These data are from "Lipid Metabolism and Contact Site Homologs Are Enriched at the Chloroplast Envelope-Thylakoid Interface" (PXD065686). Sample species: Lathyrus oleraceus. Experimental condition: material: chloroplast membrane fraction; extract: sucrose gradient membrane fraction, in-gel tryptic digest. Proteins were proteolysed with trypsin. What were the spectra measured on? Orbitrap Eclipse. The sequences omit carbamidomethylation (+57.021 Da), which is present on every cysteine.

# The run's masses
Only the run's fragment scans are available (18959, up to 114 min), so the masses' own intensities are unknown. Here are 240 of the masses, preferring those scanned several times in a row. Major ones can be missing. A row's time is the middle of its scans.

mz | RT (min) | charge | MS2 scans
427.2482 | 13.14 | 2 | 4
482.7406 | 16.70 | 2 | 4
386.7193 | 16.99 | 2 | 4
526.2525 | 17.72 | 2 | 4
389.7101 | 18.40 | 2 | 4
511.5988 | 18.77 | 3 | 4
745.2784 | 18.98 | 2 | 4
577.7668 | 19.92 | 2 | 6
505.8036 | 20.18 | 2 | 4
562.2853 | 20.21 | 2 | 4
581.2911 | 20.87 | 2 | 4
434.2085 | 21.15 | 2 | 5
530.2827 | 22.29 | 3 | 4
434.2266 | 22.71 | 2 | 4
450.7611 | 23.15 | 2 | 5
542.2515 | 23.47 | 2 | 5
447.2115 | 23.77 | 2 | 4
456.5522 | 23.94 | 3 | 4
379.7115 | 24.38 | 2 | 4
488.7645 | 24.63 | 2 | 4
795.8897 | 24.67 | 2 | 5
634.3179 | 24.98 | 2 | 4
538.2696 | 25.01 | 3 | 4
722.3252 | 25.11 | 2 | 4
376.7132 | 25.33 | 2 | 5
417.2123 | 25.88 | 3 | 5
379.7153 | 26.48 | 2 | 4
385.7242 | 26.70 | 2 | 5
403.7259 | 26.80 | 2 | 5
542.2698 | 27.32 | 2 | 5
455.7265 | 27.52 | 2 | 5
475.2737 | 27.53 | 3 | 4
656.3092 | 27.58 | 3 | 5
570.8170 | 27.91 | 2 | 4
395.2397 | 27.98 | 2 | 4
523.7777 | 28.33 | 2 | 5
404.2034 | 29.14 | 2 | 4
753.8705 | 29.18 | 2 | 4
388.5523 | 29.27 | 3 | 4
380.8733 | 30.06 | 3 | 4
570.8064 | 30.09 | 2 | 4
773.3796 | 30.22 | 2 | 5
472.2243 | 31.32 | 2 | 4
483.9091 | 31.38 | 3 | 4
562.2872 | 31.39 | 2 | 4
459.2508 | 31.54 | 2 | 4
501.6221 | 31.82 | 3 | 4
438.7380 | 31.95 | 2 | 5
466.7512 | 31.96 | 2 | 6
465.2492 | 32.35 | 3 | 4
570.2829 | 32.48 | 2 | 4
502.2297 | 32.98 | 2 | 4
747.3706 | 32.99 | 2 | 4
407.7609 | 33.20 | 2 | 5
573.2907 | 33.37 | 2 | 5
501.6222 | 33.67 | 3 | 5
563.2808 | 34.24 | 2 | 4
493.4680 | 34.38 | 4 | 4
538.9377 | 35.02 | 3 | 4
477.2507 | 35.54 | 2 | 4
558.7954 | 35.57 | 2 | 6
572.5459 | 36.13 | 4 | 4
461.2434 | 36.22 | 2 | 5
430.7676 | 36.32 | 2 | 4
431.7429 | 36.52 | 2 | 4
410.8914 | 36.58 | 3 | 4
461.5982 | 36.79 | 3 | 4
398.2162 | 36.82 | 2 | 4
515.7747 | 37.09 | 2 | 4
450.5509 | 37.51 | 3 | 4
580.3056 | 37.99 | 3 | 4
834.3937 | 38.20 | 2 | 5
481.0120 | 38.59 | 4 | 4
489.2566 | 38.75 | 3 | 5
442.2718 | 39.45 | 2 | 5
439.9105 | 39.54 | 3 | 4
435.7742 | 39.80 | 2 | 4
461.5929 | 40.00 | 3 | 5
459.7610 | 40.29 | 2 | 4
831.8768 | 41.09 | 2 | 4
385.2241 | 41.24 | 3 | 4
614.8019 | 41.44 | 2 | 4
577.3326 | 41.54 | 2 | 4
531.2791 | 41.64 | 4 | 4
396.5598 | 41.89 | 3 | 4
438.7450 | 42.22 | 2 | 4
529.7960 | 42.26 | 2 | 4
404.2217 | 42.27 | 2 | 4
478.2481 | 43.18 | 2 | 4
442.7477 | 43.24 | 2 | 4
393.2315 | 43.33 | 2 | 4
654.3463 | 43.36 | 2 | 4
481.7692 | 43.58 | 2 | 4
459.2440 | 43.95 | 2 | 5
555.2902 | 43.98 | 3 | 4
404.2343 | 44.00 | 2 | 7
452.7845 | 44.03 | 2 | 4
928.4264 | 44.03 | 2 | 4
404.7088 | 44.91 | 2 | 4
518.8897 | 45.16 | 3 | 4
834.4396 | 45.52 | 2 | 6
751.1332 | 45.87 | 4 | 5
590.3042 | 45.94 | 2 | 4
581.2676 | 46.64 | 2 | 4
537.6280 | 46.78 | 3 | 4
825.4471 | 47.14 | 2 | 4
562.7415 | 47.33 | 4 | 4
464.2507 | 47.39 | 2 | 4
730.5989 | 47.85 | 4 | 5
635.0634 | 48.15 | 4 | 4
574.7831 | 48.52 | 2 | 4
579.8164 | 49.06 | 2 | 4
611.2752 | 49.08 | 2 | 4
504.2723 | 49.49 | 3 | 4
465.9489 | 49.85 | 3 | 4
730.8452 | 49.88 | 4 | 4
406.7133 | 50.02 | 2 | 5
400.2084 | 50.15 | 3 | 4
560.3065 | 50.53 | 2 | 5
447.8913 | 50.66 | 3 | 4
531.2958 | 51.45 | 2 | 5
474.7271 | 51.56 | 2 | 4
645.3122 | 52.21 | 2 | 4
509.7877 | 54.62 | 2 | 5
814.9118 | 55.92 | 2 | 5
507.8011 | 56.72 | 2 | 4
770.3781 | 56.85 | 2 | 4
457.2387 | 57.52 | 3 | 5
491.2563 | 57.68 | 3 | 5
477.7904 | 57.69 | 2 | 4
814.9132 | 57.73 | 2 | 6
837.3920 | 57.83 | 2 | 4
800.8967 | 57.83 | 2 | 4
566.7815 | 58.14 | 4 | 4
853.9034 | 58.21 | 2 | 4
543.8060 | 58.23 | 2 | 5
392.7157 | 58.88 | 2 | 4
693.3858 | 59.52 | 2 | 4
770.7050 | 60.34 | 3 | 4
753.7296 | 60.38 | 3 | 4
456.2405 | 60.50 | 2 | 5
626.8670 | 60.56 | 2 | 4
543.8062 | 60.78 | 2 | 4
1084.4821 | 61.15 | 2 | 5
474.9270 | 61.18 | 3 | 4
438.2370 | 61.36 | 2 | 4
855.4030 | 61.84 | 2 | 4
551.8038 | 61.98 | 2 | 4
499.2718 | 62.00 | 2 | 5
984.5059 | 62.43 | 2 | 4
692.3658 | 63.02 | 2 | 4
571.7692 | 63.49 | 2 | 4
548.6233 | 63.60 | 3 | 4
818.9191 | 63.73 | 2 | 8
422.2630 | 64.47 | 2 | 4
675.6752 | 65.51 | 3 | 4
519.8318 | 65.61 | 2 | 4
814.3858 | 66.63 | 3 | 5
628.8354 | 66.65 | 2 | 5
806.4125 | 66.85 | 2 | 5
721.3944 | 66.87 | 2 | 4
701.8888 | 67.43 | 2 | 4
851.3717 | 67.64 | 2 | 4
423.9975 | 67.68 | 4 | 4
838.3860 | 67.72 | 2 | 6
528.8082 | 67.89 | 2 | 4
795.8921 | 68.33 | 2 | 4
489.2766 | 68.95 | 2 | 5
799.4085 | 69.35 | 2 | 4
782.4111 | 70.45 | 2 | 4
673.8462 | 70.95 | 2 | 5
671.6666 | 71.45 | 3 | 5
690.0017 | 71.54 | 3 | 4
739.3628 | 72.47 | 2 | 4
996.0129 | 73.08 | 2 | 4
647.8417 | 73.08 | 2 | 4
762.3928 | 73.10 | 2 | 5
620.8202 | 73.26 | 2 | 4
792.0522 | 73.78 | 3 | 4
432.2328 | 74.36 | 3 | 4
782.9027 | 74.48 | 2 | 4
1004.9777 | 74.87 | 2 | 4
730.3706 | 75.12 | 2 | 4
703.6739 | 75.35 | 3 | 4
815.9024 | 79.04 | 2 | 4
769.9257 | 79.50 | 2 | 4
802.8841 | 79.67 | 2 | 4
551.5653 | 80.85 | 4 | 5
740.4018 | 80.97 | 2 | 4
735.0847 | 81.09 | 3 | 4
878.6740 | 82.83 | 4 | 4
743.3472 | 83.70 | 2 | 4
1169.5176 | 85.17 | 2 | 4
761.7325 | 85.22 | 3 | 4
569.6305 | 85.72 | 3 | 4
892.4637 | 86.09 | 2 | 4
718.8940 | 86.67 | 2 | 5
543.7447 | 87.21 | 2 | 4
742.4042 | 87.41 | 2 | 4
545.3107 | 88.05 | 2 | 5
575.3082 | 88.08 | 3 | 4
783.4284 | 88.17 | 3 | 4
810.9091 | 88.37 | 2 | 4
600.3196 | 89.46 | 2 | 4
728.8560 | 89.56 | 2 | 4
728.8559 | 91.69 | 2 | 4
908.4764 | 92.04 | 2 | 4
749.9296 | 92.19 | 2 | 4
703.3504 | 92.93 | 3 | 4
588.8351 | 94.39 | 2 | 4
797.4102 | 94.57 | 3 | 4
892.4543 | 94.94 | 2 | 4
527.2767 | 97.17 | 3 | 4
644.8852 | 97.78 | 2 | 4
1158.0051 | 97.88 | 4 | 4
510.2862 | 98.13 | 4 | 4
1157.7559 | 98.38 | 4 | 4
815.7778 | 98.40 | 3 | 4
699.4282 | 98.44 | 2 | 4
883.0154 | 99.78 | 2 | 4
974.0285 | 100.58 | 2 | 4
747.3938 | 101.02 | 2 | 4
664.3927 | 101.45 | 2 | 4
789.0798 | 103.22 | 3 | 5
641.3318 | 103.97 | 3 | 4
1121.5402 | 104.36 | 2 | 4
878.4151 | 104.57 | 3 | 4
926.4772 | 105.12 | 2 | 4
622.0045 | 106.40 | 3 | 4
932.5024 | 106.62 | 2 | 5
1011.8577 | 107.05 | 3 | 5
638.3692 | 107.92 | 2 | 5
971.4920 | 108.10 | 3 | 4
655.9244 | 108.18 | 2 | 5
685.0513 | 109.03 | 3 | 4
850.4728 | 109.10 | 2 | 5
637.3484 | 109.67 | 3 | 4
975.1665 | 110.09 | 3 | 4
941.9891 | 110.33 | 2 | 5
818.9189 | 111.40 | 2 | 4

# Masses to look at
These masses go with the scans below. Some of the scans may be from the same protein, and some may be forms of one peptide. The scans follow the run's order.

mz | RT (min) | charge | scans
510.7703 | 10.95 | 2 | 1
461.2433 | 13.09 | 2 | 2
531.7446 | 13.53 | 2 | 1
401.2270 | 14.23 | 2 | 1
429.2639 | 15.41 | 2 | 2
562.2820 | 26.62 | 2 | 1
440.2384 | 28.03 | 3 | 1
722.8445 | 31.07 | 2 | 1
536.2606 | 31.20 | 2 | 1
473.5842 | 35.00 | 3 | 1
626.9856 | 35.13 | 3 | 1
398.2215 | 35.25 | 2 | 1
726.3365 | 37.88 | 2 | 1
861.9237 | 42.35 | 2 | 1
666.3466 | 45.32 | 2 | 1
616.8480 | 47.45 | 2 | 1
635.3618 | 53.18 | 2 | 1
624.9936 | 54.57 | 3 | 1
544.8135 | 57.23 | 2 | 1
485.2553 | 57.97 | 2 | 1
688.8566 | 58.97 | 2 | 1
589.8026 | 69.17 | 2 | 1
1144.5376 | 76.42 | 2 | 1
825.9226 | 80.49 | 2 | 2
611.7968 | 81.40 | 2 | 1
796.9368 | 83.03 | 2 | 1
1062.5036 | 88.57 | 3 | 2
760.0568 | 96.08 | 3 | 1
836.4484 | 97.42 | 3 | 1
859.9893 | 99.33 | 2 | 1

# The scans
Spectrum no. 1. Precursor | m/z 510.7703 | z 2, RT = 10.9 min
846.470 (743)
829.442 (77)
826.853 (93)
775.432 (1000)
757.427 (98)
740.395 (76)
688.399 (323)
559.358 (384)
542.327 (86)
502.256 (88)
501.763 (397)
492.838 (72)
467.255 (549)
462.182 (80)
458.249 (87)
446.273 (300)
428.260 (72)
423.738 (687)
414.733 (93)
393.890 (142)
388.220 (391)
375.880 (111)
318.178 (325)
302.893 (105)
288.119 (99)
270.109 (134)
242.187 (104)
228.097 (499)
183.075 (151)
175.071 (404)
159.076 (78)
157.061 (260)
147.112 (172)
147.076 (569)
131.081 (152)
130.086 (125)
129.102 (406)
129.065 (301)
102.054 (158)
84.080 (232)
Suggested sequence: SSASELKGNK [0.99]
Fragment assignments:
84.080 imm(K-NH3)
102.054 imm(E)
129.102 y1-H2O
130.086 y1-NH3
131.081 SA-CO internal
147.076 a2
147.112 y1
157.061 b2-H2O
159.076 SA internal
175.071 b2
228.097 b3-H2O
242.187 LK internal
270.109 ASE-H2O internal
288.119 ASE internal
318.178 y3
388.220 y7 2+
414.733 y8-H2O 2+
423.738 y8 2+
428.260 y4-H2O
446.273 y4
458.249 y9-H2O 2+
462.182 b5
467.255 y9 2+
501.763 parent-H2O 2+
502.256 parent-NH3 2+
542.327 y5-NH3
559.358 y5
688.399 y6
757.427 y7-H2O
775.432 y7
829.442 y8-NH3
846.470 y8

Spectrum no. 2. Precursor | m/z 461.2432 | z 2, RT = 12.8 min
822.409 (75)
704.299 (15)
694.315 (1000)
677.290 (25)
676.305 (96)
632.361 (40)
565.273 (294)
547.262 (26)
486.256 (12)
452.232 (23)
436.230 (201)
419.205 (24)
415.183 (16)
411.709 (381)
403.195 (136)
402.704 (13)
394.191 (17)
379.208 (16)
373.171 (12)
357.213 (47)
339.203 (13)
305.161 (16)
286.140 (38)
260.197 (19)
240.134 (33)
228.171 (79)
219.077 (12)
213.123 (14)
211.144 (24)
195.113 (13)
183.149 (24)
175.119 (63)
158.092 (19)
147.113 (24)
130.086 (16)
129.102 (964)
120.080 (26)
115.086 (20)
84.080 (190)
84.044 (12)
Suggested sequence: VKEEGGFR [0.99]
Fragment assignments:
84.044 imm(E-H2O)
84.080 imm(K-NH3)
120.080 imm(F)
158.092 y1-NH3
175.119 y1
211.144 b2-NH3
228.171 b2
305.161 y2-NH3
339.203 b3-H2O
357.213 b3
379.208 y3
402.704 y7-H2O 2+
403.195 y7-NH3 2+
411.709 y7 2+
419.205 y4-NH3
436.230 y4
486.256 b4
547.262 y5-H2O
565.273 y5
676.305 y6-H2O
677.290 y6-NH3
694.315 y6
822.409 y7

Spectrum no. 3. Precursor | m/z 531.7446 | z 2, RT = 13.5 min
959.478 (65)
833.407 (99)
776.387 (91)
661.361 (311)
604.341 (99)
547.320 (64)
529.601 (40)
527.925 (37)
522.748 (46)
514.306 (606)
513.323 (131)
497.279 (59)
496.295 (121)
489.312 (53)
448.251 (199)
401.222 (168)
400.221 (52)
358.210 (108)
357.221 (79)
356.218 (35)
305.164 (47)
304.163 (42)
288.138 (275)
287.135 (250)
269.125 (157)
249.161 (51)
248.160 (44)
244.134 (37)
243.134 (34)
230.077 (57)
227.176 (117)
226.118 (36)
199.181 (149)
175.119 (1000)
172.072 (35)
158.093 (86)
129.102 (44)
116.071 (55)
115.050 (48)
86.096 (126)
Suggested sequence: GGDGDGGVSSVR [0.99]
Fragment assignments:
115.050 b2
158.093 y1-NH3
175.119 y1
230.077 b3
448.251 y4
547.320 y5
604.341 y6
661.361 y7
776.387 y8
833.407 y9

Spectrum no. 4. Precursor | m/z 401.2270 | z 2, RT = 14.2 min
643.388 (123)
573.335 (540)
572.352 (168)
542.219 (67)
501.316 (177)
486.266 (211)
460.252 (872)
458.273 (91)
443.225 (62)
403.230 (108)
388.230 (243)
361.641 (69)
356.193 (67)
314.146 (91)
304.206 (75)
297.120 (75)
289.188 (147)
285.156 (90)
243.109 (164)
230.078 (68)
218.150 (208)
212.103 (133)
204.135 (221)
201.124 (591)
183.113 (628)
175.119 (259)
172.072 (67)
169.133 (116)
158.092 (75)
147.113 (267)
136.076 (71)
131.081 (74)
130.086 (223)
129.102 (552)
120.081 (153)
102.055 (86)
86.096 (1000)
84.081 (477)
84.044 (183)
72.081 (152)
Suggested sequence: EVLGNAAK [0.99]
Fragment assignments:
72.081 imm(V)
84.044 imm(E-H2O)
84.081 imm(K-NH3)
86.096 imm(L/I)
102.055 a1
129.102 y1-H2O
130.086 y1-NH3
147.113 y1
172.072 GN internal
201.124 a2
218.150 y2
243.109 GNA internal
285.156 LGN internal
289.188 y3
314.146 GNAA internal
356.193 LGNA internal
403.230 y4
443.225 y5-NH3
460.252 y5
573.335 y6

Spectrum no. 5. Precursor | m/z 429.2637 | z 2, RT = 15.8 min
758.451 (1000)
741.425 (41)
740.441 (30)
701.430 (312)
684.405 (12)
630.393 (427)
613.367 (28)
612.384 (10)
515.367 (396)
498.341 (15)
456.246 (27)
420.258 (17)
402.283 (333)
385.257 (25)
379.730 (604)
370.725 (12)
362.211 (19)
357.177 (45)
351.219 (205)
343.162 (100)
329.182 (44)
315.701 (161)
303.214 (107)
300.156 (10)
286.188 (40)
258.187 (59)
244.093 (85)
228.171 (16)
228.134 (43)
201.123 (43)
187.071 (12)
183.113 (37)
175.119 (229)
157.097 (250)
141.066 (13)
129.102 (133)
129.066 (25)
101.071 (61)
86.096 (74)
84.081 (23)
Suggested sequence: VGADIVKR [0.99]
Fragment assignments:
84.081 imm(K-NH3)
86.096 imm(L/I)
101.071 GA-CO internal
129.066 GA internal
129.102 a2
157.097 b2
175.119 y1
187.071 AD internal
228.134 b3
228.171 VK internal
244.093 GAD internal
258.187 y4 2+
286.188 y2-NH3
300.156 ADI internal
303.214 y2
315.701 y5 2+
343.162 b4
351.219 y6 2+
357.177 GADI internal
370.725 y7-H2O 2+
379.730 y7 2+
385.257 y3-NH3
402.283 y3
420.258 parent-H2O 2+
456.246 b5
498.341 y4-NH3
515.367 y4
612.384 y5-H2O
613.367 y5-NH3
630.393 y5
684.405 y6-NH3
701.430 y6
740.441 y7-H2O
741.425 y7-NH3
758.451 y7

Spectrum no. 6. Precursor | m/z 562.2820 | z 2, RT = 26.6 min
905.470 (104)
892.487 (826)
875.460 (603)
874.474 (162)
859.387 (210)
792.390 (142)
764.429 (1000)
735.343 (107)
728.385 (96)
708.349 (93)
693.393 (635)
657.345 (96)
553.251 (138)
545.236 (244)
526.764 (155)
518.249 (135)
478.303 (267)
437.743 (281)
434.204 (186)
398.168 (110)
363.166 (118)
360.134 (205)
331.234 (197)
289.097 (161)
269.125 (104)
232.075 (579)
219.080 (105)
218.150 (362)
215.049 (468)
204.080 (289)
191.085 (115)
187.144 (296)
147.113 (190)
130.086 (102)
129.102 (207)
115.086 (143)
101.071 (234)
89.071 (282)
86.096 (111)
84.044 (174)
Suggested sequence: ACQASQFIAK [0.99]
Fragment assignments:
84.044 imm(Q-NH3)
86.096 imm(L/I)
101.071 imm(Q)
129.102 y1-H2O
130.086 y1-NH3
147.113 y1
204.080 a2
218.150 y2
232.075 b2
289.097 CQ internal
331.234 y3
360.134 b3
363.166 SQF internal
434.204 ASQF internal
437.743 y8-H2O 2+
478.303 y4
518.249 y9-NH3 2+
526.764 y9 2+
693.393 y6
764.429 y7
874.474 y8-H2O
875.460 y8-NH3
892.487 y8

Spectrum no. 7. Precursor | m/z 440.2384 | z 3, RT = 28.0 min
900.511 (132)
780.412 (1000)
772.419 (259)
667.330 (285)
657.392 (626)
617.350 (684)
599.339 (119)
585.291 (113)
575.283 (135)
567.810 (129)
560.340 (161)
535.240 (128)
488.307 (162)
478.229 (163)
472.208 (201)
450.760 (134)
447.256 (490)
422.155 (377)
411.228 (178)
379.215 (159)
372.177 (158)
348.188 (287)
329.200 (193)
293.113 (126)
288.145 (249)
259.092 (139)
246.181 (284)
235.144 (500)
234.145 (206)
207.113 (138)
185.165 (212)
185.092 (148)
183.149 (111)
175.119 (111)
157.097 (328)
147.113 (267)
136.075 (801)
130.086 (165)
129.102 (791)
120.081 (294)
Suggested sequence: SPAYKDPLVNSK [0.99]
Fragment assignments:
129.102 y1-H2O
130.086 y1-NH3
136.075 imm(Y)
147.113 y1
157.097 a2
185.092 b2
234.145 y2
329.200 y6 2+
348.188 y3
411.228 y11 3+
447.256 y4
450.760 y8 2+
478.229 AYKD internal
560.340 y5
567.810 y10 2+
575.283 PAYKD internal
657.392 y6
772.419 y7
900.511 y8

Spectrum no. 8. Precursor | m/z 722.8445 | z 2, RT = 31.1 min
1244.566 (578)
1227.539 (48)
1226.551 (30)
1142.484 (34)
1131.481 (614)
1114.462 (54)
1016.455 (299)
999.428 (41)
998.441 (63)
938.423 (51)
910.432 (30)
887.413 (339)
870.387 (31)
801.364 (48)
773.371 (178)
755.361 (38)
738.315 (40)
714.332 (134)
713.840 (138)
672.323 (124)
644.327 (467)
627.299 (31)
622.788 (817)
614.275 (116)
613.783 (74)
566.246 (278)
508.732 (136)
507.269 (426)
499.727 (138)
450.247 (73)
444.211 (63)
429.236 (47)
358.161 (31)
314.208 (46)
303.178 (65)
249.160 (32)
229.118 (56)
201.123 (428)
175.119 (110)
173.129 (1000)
Suggested sequence: TVLDENEHGFQR [0.99]
Fragment assignments:
173.129 a2
175.119 y1
201.123 b2
229.118 LD internal
303.178 y2
314.208 b3
358.161 LDE internal
429.236 b4
444.211 y7 2+
450.247 y3
499.727 y8-H2O 2+
507.269 y4
508.732 y8 2+
566.246 y9 2+
613.783 y10-H2O 2+
614.275 y10-NH3 2+
622.788 y10 2+
627.299 y5-NH3
644.327 y5
672.323 b6
713.840 parent-H2O 2+
714.332 parent-NH3 2+
755.361 y6-H2O
773.371 y6
801.364 b7
870.387 y7-NH3
887.413 y7
910.432 a8
938.423 b8
998.441 y8-H2O
999.428 y8-NH3
1016.455 y8
1114.462 y9-NH3
1131.481 y9
1226.551 y10-H2O
1227.539 y10-NH3
1244.566 y10

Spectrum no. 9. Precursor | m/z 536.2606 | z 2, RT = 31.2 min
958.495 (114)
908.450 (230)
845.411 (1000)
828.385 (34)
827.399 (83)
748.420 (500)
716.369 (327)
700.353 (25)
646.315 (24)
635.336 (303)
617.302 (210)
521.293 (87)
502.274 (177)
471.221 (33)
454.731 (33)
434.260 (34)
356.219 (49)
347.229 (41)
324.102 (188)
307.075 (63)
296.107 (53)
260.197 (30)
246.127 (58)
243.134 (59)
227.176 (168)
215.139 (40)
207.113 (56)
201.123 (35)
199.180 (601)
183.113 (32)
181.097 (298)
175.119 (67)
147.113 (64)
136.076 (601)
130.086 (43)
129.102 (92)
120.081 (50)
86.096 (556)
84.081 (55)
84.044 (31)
Suggested sequence: YCINSSSLK [0.99]
Fragment assignments:
84.081 imm(K-NH3)
86.096 imm(L/I)
129.102 y1-H2O
130.086 y1-NH3
136.076 imm(Y)
147.113 y1
183.113 SL-H2O internal
201.123 SL internal
260.197 y2
296.107 a2
324.102 b2
347.229 y3
434.260 y4
454.731 y8 2+
521.293 y5
635.336 y6
748.420 y7
908.450 y8

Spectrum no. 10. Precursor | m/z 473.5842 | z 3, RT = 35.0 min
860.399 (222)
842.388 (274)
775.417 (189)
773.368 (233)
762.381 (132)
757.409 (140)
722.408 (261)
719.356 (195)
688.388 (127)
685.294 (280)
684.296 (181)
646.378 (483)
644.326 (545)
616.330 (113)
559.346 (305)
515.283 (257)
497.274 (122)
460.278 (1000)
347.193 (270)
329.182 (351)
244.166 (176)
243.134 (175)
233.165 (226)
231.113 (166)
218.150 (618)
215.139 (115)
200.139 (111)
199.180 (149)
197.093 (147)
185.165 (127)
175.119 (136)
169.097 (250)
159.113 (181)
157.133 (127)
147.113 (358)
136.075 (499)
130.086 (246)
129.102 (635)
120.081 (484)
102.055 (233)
Suggested sequence: KLDTGEESVLEAK [0.99]
Fragment assignments:
102.055 imm(E)
129.102 y1-H2O
130.086 y1-NH3
147.113 y1
200.139 y2-H2O
215.139 LE-CO internal
218.150 y2
243.134 LE internal
329.182 y3-H2O
347.193 y3
460.278 y4
497.274 b5-H2O
515.283 b5
559.346 y5
616.330 a6
644.326 b6
646.378 y6
757.409 y7-H2O
773.368 b7
775.417 y7
842.388 b8-H2O
860.399 b8

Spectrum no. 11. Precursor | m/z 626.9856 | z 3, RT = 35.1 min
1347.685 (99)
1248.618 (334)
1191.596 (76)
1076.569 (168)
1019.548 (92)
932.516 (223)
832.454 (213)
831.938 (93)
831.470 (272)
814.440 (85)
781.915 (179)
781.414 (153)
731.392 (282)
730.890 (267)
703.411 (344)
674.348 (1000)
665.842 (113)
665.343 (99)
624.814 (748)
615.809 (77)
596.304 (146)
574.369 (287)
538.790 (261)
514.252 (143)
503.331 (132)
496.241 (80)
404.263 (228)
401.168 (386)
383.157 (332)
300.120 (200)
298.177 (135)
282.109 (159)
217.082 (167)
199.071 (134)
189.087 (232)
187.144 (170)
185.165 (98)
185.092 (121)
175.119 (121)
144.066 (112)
Suggested sequence: DTTTIVGDGSTQEAVTKR [0.99]
Fragment assignments:
175.119 y1
189.087 a2
199.071 b2-H2O
217.082 b2
300.120 b3-H2O
401.168 b4-H2O
404.263 y3
503.331 y4
514.252 b5-H2O
538.790 y10 2+
574.369 y5
596.304 y11 2+
615.809 y12-H2O 2+
624.814 y12 2+
665.343 y13-H2O 2+
665.842 y13-H2O 2+ isotope
674.348 y13 2+
703.411 y6
730.890 y14 2+
731.392 y14 2+ isotope
781.414 y15 2+
781.915 y15 2+ isotope
814.440 y7-NH3
831.470 y7
831.938 y16 2+
932.516 y8
1019.548 y9
1076.569 y10
1191.596 y11
1248.618 y12
1347.685 y13

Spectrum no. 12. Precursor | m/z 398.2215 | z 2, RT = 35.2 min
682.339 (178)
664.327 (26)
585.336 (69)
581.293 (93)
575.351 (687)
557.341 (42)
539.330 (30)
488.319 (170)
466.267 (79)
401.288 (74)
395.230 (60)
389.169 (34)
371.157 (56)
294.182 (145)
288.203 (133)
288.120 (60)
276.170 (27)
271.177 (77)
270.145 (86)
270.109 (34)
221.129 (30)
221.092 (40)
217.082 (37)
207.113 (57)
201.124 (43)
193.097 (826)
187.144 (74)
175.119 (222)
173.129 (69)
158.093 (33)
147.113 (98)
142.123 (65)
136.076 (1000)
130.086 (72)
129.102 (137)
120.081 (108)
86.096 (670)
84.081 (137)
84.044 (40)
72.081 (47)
Suggested sequence: GYSSLLR [0.95]
Fragment assignments:
86.096 imm(L/I)
136.076 imm(Y)
158.093 y1-NH3
173.129 SL-CO internal
175.119 y1
193.097 a2
201.124 SL internal
221.092 b2
271.177 y2-NH3
288.203 y2
401.288 y3
488.319 y4
557.341 y5-H2O
575.351 y5

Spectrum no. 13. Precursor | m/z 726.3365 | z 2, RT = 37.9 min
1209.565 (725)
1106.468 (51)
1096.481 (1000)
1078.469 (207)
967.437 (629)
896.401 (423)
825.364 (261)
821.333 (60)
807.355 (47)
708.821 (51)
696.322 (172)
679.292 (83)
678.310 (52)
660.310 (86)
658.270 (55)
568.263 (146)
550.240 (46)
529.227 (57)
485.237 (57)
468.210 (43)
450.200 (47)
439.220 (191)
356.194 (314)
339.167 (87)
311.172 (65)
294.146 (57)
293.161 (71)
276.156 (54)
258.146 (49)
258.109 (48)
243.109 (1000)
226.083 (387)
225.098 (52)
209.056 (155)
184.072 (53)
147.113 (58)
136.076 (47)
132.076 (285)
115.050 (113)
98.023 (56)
Suggested sequence: NQIEAAEQEYEK [0.99]
Fragment assignments:
136.076 imm(Y)
147.113 y1
225.098 b2-H2O
226.083 b2-NH3
243.109 b2
258.109 EQ internal
258.146 y2-H2O
276.156 y2
339.167 b3-NH3
356.194 b3
439.220 y3
468.210 b4-NH3
485.237 b4
568.263 y4
660.310 y11-H2O 2+
678.310 y5-H2O
679.292 y5-NH3
696.322 y5
807.355 y6-H2O
825.364 y6
896.401 y7
967.437 y8
1078.469 y9-H2O
1096.481 y9
1209.565 y10

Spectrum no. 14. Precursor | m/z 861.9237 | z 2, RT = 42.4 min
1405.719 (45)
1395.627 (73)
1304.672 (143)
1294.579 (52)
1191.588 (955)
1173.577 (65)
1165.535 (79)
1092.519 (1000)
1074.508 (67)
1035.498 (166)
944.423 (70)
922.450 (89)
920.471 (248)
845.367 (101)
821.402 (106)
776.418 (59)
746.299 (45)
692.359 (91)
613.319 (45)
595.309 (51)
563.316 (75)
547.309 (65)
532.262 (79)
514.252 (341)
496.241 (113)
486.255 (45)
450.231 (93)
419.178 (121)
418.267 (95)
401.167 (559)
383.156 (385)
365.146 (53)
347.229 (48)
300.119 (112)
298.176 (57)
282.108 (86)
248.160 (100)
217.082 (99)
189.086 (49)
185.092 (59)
Compared with scan 11, this peptide measures about 156.10 Da lighter. Shared peaks include that scan's b2. Moved by the same mass: scan 11's y3 to 248.160 (y2 here), y4 to 347.229 (y3 here), y5 to 418.267 (y4 here), y6 to 547.309 (y5 here), y8 to 776.418 (y7 here).
Suggested sequence: DTTTIVGDGSTQEAVTK [0.99]
Fragment assignments:
189.086 a2
217.082 b2
248.160 y2
300.119 b3-H2O
347.229 y3
401.167 b4-H2O
418.267 y4
419.178 b4
514.252 b5-H2O
532.262 b5
547.309 y5
613.319 b6-H2O
776.418 y7
920.471 y9
1035.498 y10
1074.508 y11-H2O
1092.519 y11
1173.577 y12-H2O
1191.588 y12
1304.672 y13
1405.719 y14

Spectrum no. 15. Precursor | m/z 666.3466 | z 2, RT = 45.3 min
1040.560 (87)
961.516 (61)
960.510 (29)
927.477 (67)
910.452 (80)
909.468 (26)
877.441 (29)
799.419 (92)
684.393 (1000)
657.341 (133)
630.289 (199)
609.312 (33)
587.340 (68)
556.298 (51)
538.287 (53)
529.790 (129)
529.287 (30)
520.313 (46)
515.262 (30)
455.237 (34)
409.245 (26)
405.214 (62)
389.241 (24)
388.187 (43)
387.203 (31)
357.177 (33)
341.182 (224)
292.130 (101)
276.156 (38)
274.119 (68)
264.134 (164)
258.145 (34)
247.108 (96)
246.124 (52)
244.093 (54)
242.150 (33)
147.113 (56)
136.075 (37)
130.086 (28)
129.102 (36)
Suggested sequence: QYIQDPPTIEK [0.99]
Fragment assignments:
129.102 y1-H2O
130.086 y1-NH3
136.075 imm(Y)
147.113 y1
242.150 IQ internal
244.093 QD internal
258.145 y2-H2O
264.134 a2
274.119 b2-H2O
276.156 y2
292.130 b2
357.177 IQD internal
387.203 b3-H2O
388.187 b3-NH3
389.241 y3
405.214 b3
409.245 PPTI internal
455.237 y8-H2O 2+
515.262 b4-H2O
538.287 PPTIE internal
587.340 y5
630.289 b5-H2O
657.341 parent-H2O 2+
684.393 y6
799.419 y7
909.468 y8-H2O
910.452 y8-NH3
927.477 y8
1040.560 y9

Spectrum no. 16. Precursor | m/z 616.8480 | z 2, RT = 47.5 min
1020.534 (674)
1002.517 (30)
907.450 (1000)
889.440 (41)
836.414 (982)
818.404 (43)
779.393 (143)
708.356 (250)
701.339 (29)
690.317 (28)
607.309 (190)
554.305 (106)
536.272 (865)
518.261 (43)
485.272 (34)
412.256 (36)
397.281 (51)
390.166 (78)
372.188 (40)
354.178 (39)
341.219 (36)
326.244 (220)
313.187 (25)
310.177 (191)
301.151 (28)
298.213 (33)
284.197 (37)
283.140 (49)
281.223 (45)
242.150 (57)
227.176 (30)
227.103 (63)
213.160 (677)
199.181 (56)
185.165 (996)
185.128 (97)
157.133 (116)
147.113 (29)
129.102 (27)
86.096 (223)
Suggested sequence: VIIAGATAPEYK [0.99]
Fragment assignments:
86.096 imm(L/I)
129.102 y1-H2O
147.113 y1
157.133 IA-CO internal
185.128 IA internal
185.165 a2
199.181 II-CO internal
213.160 b2
227.103 PE internal
227.176 II internal
242.150 IAG internal
298.213 IIA internal
301.151 AGAT internal
310.177 y2
313.187 IAGA internal
326.244 b3
390.166 PEY internal
397.281 b4
518.261 y4-H2O
536.272 y4
607.309 y5
708.356 y6
779.393 y7
818.404 y8-H2O
836.414 y8
889.440 y9-H2O
907.450 y9
1002.517 y10-H2O
1020.534 y10

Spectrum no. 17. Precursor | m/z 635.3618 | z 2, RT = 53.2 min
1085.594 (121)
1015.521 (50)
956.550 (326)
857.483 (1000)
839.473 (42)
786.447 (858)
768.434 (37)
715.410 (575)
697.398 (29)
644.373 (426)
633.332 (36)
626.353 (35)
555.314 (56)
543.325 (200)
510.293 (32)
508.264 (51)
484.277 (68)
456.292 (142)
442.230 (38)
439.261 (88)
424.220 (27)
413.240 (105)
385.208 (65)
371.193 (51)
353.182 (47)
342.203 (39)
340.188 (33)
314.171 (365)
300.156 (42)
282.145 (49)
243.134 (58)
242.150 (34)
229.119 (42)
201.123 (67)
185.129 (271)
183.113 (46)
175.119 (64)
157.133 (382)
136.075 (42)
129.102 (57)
Suggested sequence: ALEVAAATSPIAR [0.99]
Fragment assignments:
157.133 a2
175.119 y1
185.129 b2
201.123 EV-CO internal
229.119 EV internal
242.150 VAA internal
243.134 LE internal
282.145 EVA-H2O internal
300.156 EVA internal
314.171 b3
342.203 LEV internal
371.193 EVAA internal
413.240 b4
456.292 y4
484.277 b5
543.325 y5
555.314 b6
626.353 b7
644.373 y6
697.398 y7-H2O
715.410 y7
768.434 y8-H2O
786.447 y8
839.473 y9-H2O
857.483 y9
956.550 y10
1085.594 y11

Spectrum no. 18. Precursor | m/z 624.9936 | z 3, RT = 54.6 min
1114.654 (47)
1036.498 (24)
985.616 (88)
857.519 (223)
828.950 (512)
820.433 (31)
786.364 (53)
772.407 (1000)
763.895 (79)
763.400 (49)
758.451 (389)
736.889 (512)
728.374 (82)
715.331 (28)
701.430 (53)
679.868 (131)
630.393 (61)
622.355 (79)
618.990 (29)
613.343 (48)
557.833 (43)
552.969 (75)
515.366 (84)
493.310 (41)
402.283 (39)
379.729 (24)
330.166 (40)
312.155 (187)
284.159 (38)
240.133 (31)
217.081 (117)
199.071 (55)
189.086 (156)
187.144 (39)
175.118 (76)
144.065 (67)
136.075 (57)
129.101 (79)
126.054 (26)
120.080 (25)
Compared with scan 5, the neutral mass is about 1015.45 Da heavier. The peaks in common include that scan's y1, y3, y4, y5, y6, y7 and y7 2+.
Suggested sequence: DTLANDEEKVGADIVKR [0.99]
Fragment assignments:
175.118 y1
189.086 a2
199.071 b2-H2O
217.081 b2
312.155 b3-H2O
330.166 b3
379.729 y7 2+
402.283 y3
493.310 y9 2+
515.366 y4
552.969 y15 3+
557.833 y10 2+
613.343 y11-H2O 2+
618.990 parent-H2O 3+
622.355 y11 2+
630.393 y5
679.868 y12 2+
701.430 y6
728.374 y13-NH3 2+
736.889 y13 2+
758.451 y7
763.400 y14-H2O 2+
763.895 y14-NH3 2+
772.407 y14 2+
820.433 y15-NH3 2+
828.950 y15 2+
857.519 y8
985.616 y9
1114.654 y10

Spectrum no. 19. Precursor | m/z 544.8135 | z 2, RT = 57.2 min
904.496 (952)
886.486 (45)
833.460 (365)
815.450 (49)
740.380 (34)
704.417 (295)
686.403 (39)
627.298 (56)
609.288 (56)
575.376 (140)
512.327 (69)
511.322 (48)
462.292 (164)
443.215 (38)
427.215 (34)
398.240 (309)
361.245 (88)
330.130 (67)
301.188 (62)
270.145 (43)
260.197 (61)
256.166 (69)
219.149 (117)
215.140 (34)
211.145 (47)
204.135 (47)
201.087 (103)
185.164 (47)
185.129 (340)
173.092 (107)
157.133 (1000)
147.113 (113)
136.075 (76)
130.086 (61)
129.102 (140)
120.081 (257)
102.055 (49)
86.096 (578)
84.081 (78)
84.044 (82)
Suggested sequence: ALAEEITTLK [0.99]
Fragment assignments:
84.044 imm(E-H2O)
84.081 imm(K-NH3)
86.096 imm(L/I)
102.055 imm(E)
129.102 y1-H2O
130.086 y1-NH3
147.113 y1
157.133 a2
173.092 AE-CO internal
185.129 b2
201.087 AE internal
215.140 IT internal
256.166 b3
260.197 y2
330.130 AEE internal
361.245 y3
443.215 LAEE internal
462.292 y4
575.376 y5
686.403 y6-H2O
704.417 y6
815.450 y7-H2O
833.460 y7
886.486 y8-H2O
904.496 y8

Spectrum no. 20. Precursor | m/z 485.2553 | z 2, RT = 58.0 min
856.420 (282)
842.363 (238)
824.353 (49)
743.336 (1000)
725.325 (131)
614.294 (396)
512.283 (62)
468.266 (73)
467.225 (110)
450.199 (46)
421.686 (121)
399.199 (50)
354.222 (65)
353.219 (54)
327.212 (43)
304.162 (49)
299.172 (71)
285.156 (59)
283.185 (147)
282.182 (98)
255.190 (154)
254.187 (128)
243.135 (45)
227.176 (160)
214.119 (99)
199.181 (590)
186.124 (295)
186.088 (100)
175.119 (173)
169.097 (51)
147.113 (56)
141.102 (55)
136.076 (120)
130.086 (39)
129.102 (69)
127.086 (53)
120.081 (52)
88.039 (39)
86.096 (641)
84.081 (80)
Suggested sequence: LLEFYER [0.99]
Fragment assignments:
86.096 imm(L/I)
120.081 imm(F)
136.076 imm(Y)
175.119 y1
199.181 a2
227.176 b2
243.135 LE internal
304.162 y2
450.199 y3-NH3
467.225 y3
614.294 y4
725.325 y5-H2O
743.336 y5
856.420 y6

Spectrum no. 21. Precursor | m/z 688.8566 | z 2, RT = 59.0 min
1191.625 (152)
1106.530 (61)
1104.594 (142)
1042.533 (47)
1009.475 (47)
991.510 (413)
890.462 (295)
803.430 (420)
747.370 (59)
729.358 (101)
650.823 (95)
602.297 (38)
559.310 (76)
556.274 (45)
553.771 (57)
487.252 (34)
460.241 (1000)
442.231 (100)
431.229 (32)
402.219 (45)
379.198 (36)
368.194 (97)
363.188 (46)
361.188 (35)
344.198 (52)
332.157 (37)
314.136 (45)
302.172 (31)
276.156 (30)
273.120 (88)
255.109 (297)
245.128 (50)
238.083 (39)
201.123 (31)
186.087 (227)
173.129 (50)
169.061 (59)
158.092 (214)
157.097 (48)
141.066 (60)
Suggested sequence: NASLTSPFVPSEK [0.99]
Fragment assignments:
158.092 a2
169.061 b2-NH3
173.129 SL-CO internal
186.087 b2
201.123 SL internal
245.128 PF internal
255.109 b3-H2O
273.120 b3
276.156 y2
302.172 SLT internal
314.136 PSE internal
344.198 PFV internal
363.188 y3
368.194 b4-H2O
402.219 y7 2+
431.229 SPFV internal
442.231 y4-H2O
460.241 y4
487.252 b5
556.274 b6-H2O
559.310 y5
803.430 y7
890.462 y8
991.510 y9
1104.594 y10
1191.625 y11

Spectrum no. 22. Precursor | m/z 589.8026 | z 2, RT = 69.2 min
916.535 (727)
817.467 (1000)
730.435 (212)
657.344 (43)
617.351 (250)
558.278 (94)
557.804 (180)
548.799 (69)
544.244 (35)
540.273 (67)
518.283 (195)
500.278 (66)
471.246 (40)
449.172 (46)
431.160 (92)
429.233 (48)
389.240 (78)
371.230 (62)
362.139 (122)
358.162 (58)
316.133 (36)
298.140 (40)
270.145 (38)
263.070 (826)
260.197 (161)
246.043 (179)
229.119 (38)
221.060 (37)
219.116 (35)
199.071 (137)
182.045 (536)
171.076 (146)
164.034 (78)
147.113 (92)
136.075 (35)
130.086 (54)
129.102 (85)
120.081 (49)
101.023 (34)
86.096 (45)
Suggested sequence: DM(+15.99)VSLVEELK [0.99]
Fragment assignments:
86.096 imm(L/I)
129.102 y1-H2O
130.086 y1-NH3
147.113 y1
199.071 b2-CH4SO
229.119 VE internal
260.197 y2
263.070 b2
298.140 b3-CH4SO
358.162 VEE internal
362.139 b3
371.230 y3-H2O
389.240 y3
429.233 SLVE internal
431.160 b4-H2O
449.172 b4
471.246 LVEE internal
518.283 y4
544.244 b5-H2O
557.804 parent-CH4SO 2+
617.351 y5
730.435 y6
817.467 y7
916.535 y8

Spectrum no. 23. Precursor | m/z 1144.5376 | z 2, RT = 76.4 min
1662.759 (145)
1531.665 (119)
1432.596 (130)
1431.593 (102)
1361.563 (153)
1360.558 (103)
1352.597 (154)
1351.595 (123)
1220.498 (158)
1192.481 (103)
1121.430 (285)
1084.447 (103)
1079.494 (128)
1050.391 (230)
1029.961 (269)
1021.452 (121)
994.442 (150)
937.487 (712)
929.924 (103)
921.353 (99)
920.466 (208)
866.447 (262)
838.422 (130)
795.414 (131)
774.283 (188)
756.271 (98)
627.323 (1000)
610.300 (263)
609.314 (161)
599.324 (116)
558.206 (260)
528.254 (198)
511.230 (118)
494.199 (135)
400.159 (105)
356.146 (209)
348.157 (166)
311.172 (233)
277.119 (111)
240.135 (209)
Suggested sequence: GNNNKVPAAAPEESDSEFEAVI [0.90]
Fragment assignments:
240.135 PAA internal
277.119 EF internal
311.172 PAAA internal
348.157 FEA internal
356.146 PEE internal
400.159 b4
511.230 b5-NH3
528.254 b5
558.206 PEESD internal
599.324 a6
609.314 b6-H2O
610.300 b6-NH3
627.323 b6
795.414 b8
866.447 b9
920.466 b10-NH3
937.487 b10
1351.595 y12
1352.597 y12 isotope

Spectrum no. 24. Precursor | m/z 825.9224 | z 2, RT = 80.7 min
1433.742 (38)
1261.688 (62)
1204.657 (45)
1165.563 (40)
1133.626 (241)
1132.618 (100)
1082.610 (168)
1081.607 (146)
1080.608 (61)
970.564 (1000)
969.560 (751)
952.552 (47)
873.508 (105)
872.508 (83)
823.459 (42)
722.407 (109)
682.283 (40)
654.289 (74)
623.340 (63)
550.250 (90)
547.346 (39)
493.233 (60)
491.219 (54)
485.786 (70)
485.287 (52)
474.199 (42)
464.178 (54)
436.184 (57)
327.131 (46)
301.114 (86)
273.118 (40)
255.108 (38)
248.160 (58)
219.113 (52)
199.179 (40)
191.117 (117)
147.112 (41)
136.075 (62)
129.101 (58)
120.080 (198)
Suggested sequence: FAN(+0.98)GGAYPPDLSLVTK [0.65]
Fragment assignments:
120.080 imm(F)
129.101 y1-H2O
136.075 imm(Y)
147.112 y1
191.117 a2
219.113 b2
248.160 y2
301.114 AN(+0.98)GG internal
485.287 y9 2+
547.346 y5
623.340 PPDLSL internal
654.289 a7
682.283 b7
872.508 y8
969.560 y9
1132.618 y10

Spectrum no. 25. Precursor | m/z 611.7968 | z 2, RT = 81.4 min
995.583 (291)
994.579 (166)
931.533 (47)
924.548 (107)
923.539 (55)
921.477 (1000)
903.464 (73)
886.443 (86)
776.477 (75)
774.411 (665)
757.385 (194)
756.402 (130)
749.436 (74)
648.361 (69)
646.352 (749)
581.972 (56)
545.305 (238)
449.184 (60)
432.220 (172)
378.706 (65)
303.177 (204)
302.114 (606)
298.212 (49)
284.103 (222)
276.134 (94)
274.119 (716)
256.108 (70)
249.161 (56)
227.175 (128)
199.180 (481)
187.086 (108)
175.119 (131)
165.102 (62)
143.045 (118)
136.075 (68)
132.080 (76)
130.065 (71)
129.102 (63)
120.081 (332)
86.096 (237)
Suggested sequence: DWFQTLEQR [0.99]
Fragment assignments:
86.096 imm(L/I)
120.081 imm(F)
175.119 y1
274.119 a2
276.134 FQ internal
284.103 b2-H2O
302.114 b2
303.177 y2
378.706 y6-H2O 2+
432.220 y3
449.184 b3
545.305 y4
646.352 y5
756.402 y6-H2O
757.385 y6-NH3
774.411 y6
903.464 y7-H2O
921.477 y7

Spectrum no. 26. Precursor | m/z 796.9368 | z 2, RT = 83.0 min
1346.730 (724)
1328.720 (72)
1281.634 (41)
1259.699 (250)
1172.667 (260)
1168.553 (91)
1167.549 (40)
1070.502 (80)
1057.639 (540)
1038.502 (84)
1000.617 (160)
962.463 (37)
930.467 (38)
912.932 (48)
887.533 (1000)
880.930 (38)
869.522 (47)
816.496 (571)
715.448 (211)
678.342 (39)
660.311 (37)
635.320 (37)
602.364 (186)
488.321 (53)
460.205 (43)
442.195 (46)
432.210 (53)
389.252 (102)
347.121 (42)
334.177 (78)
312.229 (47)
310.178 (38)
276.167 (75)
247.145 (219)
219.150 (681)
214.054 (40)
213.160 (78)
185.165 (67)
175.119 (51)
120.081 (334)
Suggested sequence: FVSSDGLATLNVITR [0.99]
Fragment assignments:
120.081 imm(F)
175.119 y1
185.165 VI-CO internal
213.160 VI internal
219.150 a2
247.145 b2
276.167 y2
334.177 b3
347.121 SSDG internal
389.252 y3
488.321 y4
602.364 y5
715.448 y6
816.496 y7
869.522 y8-H2O
887.533 y8
1000.617 y9
1057.639 y10
1172.667 y11
1259.699 y12
1328.720 y13-H2O
1346.730 y13

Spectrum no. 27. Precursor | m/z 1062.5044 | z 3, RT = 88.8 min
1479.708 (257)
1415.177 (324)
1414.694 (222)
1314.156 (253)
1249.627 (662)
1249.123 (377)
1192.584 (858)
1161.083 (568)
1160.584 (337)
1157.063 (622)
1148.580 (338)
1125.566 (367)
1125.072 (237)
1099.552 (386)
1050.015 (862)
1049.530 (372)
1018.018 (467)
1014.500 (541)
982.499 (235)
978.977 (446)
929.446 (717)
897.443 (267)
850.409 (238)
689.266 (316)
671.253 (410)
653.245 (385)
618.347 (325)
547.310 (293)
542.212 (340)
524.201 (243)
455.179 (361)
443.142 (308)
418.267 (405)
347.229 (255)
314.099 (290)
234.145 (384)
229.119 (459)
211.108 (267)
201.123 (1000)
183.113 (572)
Suggested sequence: EVEDSELADVAAVSAGNNHEVGNM(+15.99)IAEALSK [0.99]
Fragment assignments:
201.123 a2
211.108 b2-H2O
229.119 b2
234.145 y2
347.229 y3
418.267 y4
455.179 b4-H2O
542.212 b5-H2O
547.310 y5
618.347 y6
671.253 b6-H2O
689.266 b6
850.409 y16 2+
897.443 y18-CH4SO 2+
929.446 y18 2+
978.977 y19 2+
982.499 y20-CH4SO 2+
1014.500 y20 2+
1018.018 y21-CH4SO 2+
1049.530 y10
1050.015 y21 2+
1099.552 y22 2+
1157.063 y23 2+
1160.584 y24-CH4SO 2+
1161.083 y24-CH4SO 2+ isotope
1192.584 y24 2+
1249.123 y25 2+
1249.627 y25 2+ isotope
1414.694 y13

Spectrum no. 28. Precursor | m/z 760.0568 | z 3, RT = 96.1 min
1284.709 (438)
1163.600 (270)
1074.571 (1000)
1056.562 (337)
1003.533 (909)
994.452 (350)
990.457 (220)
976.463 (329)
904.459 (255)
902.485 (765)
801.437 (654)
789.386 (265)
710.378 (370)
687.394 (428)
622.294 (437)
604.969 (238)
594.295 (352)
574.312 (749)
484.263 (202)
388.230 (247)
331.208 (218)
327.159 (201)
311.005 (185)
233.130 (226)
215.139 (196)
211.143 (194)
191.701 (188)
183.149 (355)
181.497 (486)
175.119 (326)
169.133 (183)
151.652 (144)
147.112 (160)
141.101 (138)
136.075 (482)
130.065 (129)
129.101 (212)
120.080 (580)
Suggested sequence: FVDM(+15.99)LPTSSPIATTNIWNVR [0.99]
Fragment assignments:
120.080 imm(F)
175.119 y1
183.149 LP-CO internal
211.143 LP internal
388.230 y3
574.312 y4
594.295 a5
622.294 b5
687.394 y5
801.437 y6
902.485 y7
994.452 b9
1003.533 y8
1056.562 y9-H2O
1074.571 y9
1284.709 y11

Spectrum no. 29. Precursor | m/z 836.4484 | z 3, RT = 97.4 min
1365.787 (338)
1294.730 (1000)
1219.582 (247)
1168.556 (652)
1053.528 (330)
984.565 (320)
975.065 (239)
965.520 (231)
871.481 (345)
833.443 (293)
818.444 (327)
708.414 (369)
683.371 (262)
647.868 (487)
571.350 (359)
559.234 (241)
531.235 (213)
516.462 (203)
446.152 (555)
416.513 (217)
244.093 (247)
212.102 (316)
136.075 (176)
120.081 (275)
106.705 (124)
Suggested sequence: SDQDIIASAIQAPNVLYHPLVSR [0.90]
Fragment assignments:
136.075 imm(Y)
212.102 PN internal
244.093 DQ internal
446.152 b4
559.234 b5
571.350 y5
647.868 y11 2+
708.414 y6
871.481 y7
975.065 y18 2+
984.565 y8
1294.730 y11
1365.787 y12

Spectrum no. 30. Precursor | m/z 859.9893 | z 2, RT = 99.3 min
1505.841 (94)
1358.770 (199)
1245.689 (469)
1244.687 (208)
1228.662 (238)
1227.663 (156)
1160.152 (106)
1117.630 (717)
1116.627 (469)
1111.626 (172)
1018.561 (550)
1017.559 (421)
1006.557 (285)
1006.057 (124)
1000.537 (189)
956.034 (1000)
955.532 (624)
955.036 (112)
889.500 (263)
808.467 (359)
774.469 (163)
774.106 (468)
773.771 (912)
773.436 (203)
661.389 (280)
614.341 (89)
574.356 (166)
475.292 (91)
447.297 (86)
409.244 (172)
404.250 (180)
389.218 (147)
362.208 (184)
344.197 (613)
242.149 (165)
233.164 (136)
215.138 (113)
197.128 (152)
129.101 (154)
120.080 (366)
Suggested sequence: ITFLQVQDISGLGSLK [0.99]
Fragment assignments:
120.080 imm(F)
129.101 y1-H2O
197.128 b2-H2O
215.138 b2
344.197 b3-H2O
362.208 b3
389.218 FLQ internal
404.250 y4
447.297 a4
475.292 b4
574.356 y6
661.389 y7
774.469 y8
889.500 y9
1000.537 y10-NH3
1017.559 y10
1116.627 y11
1227.663 y12-NH3
1244.687 y12

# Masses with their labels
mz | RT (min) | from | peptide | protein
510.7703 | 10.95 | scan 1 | SSASELKGNK | Chalcone isomerase domain-containing protein (A0A9D4XV48)
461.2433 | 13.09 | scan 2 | VKEEGGFR | Uncharacterized protein (A0A9D5AAH8)
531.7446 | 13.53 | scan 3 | GGDGDGGVSSVR | coproporphyrinogen oxidase (A0A9D4Y9E5)
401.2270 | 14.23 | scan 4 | EVLGNAAK | RuBisCO large subunit-binding protein subunit beta, chloroplastic (P08927)
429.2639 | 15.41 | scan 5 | VGADIVKR | RuBisCO large subunit-binding protein subunit beta, chloroplastic (P08927)
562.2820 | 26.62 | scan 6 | ACQASQFIAK | Mitochondrial ATP synthase subunit G protein (A0A9D4ZTR7)
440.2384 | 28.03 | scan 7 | SPAYKDPLVNSK | Nuclease associated modular domain-containing protein (A0A9D4XM27)
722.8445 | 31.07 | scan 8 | TVLDENEHGFQR | Uncharacterized protein (A0A9D5AKI6)
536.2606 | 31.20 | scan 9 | YCINSSSLK | Peptide-methionine (R)-S-oxide reductase (A0A9D4XFU9)
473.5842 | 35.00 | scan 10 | KLDTGEESVLEAK | Thioredoxin reductase (A0A9D4W9B3)
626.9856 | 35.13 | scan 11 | DTTTIVGDGSTQEAVTKR | a variant or close relative of RuBisCO large subunit-binding protein subunit beta, chloroplastic (P08927)
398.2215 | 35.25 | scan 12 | GYSSLLR | Peptidase M16C associated domain-containing protein (A0A9D4XR61)
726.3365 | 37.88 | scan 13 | NQIEAAEQEYEK | RuBisCO large subunit-binding protein subunit beta, chloroplastic (P08927)
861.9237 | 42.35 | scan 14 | DTTTIVGDGSTQEAVTK | a variant or close relative of RuBisCO large subunit-binding protein subunit beta, chloroplastic (P08927)
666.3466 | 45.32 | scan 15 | QYIQDPPTIEK | Mitochondrial ATP synthase subunit G protein (A0A9D4ZTR7)
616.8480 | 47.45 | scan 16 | VIIAGATAPEYK | Uncharacterized protein (A0A9D5AAH8)
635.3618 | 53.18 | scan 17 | ALEVAAATSPIAR | Nuclease associated modular domain-containing protein (A0A9D4XM27)
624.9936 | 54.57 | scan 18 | DTLANDEEKVGADIVKR | RuBisCO large subunit-binding protein subunit beta, chloroplastic (P08927)
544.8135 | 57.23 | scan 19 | ALAEEITTLK | Endoplasmic reticulum transmembrane protein (A0A9D4VVB5)
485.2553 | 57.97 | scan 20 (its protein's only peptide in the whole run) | LLEFYER | NADH dehydrogenase [ubiquinone] iron-sulfur protein 2 (A0A9D4WYW1) (rests on one peptide)
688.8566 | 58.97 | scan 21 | NASLTSPFVPSEK | mTERF protein (A0A9D5BML4)
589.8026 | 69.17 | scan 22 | DM(+15.99)VSLVEELK | mTERF protein (A0A9D5BML4)
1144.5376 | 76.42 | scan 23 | GNNNKVPAAAPEESDSEFEAVI | Uncharacterized protein (A0A9D5AKI6)
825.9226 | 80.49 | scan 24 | FAN(+0.98)GGAYPPDLSLVTK (uncertain) | Cytochrome c domain-containing protein (A0A9D5GVW0), if the peptide is right
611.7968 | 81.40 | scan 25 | DWFQTLEQR | Nuclease associated modular domain-containing protein (A0A9D4XM27)
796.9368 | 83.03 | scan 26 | FVSSDGLATLNVITR | Uncharacterized protein (A0A9D5AAH8)
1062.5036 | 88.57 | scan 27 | EVEDSELADVAAVSAGNNHEVGNM(+15.99)IAEALSK | RuBisCO large subunit-binding protein subunit beta, chloroplastic (P08927)
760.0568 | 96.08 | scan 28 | FVDM(+15.99)LPTSSPIATTNIWNVR | Peptidase M16C associated domain-containing protein (A0A9D4XR61)
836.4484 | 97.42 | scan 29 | SDQDIIASAIQAPNVLYHPLVSR | mTERF protein (A0A9D5BML4)
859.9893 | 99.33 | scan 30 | ITFLQVQDISGLGSLK | Uncharacterized protein (A0A9D5AAH8)

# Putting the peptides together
- Scans 2, 16, 26 and 30: 4 peptides of Uncharacterized protein (KIW84_064018, A0A9D5AAH8). These scans cover residues 129-143, 150-165, 186-193 and 218-229 of its 247 residues.
- Scans 4, 5, 11, 13, 14, 18 and 27: 7 peptides of RuBisCO large subunit-binding protein subunit beta, chloroplastic (P08927) or of its close relatives.
- Scans 6 and 15: 2 peptides of Mitochondrial ATP synthase subunit G protein (KIW84_070560, A0A9D4ZTR7). These scans cover residues 12-21 and 36-46 of its 122 residues.
- Scans 7, 17 and 25: 3 peptides of Nuclease associated modular domain-containing protein (KIW84_030010, A0A9D4XM27). These scans cover residues 230-238, 337-348 and 386-398 of its 541 residues.
- Scans 8 and 23: 2 peptides of Uncharacterized protein (KIW84_040770, A0A9D5AKI6). These scans cover residues 85-96 and 135-156 of its 156 residues.
- Scans 12 and 28: 2 peptides of Peptidase M16C associated domain-containing protein (KIW84_046508, A0A9D4XR61). These scans cover residues 848-867 and 992-998 of its 1065 residues.
- Scans 21, 22 and 29: 3 peptides of mTERF protein (KIW84_014245, A0A9D5BML4). These scans cover residues 180-202, 232-241 and 354-366 of its 401 residues.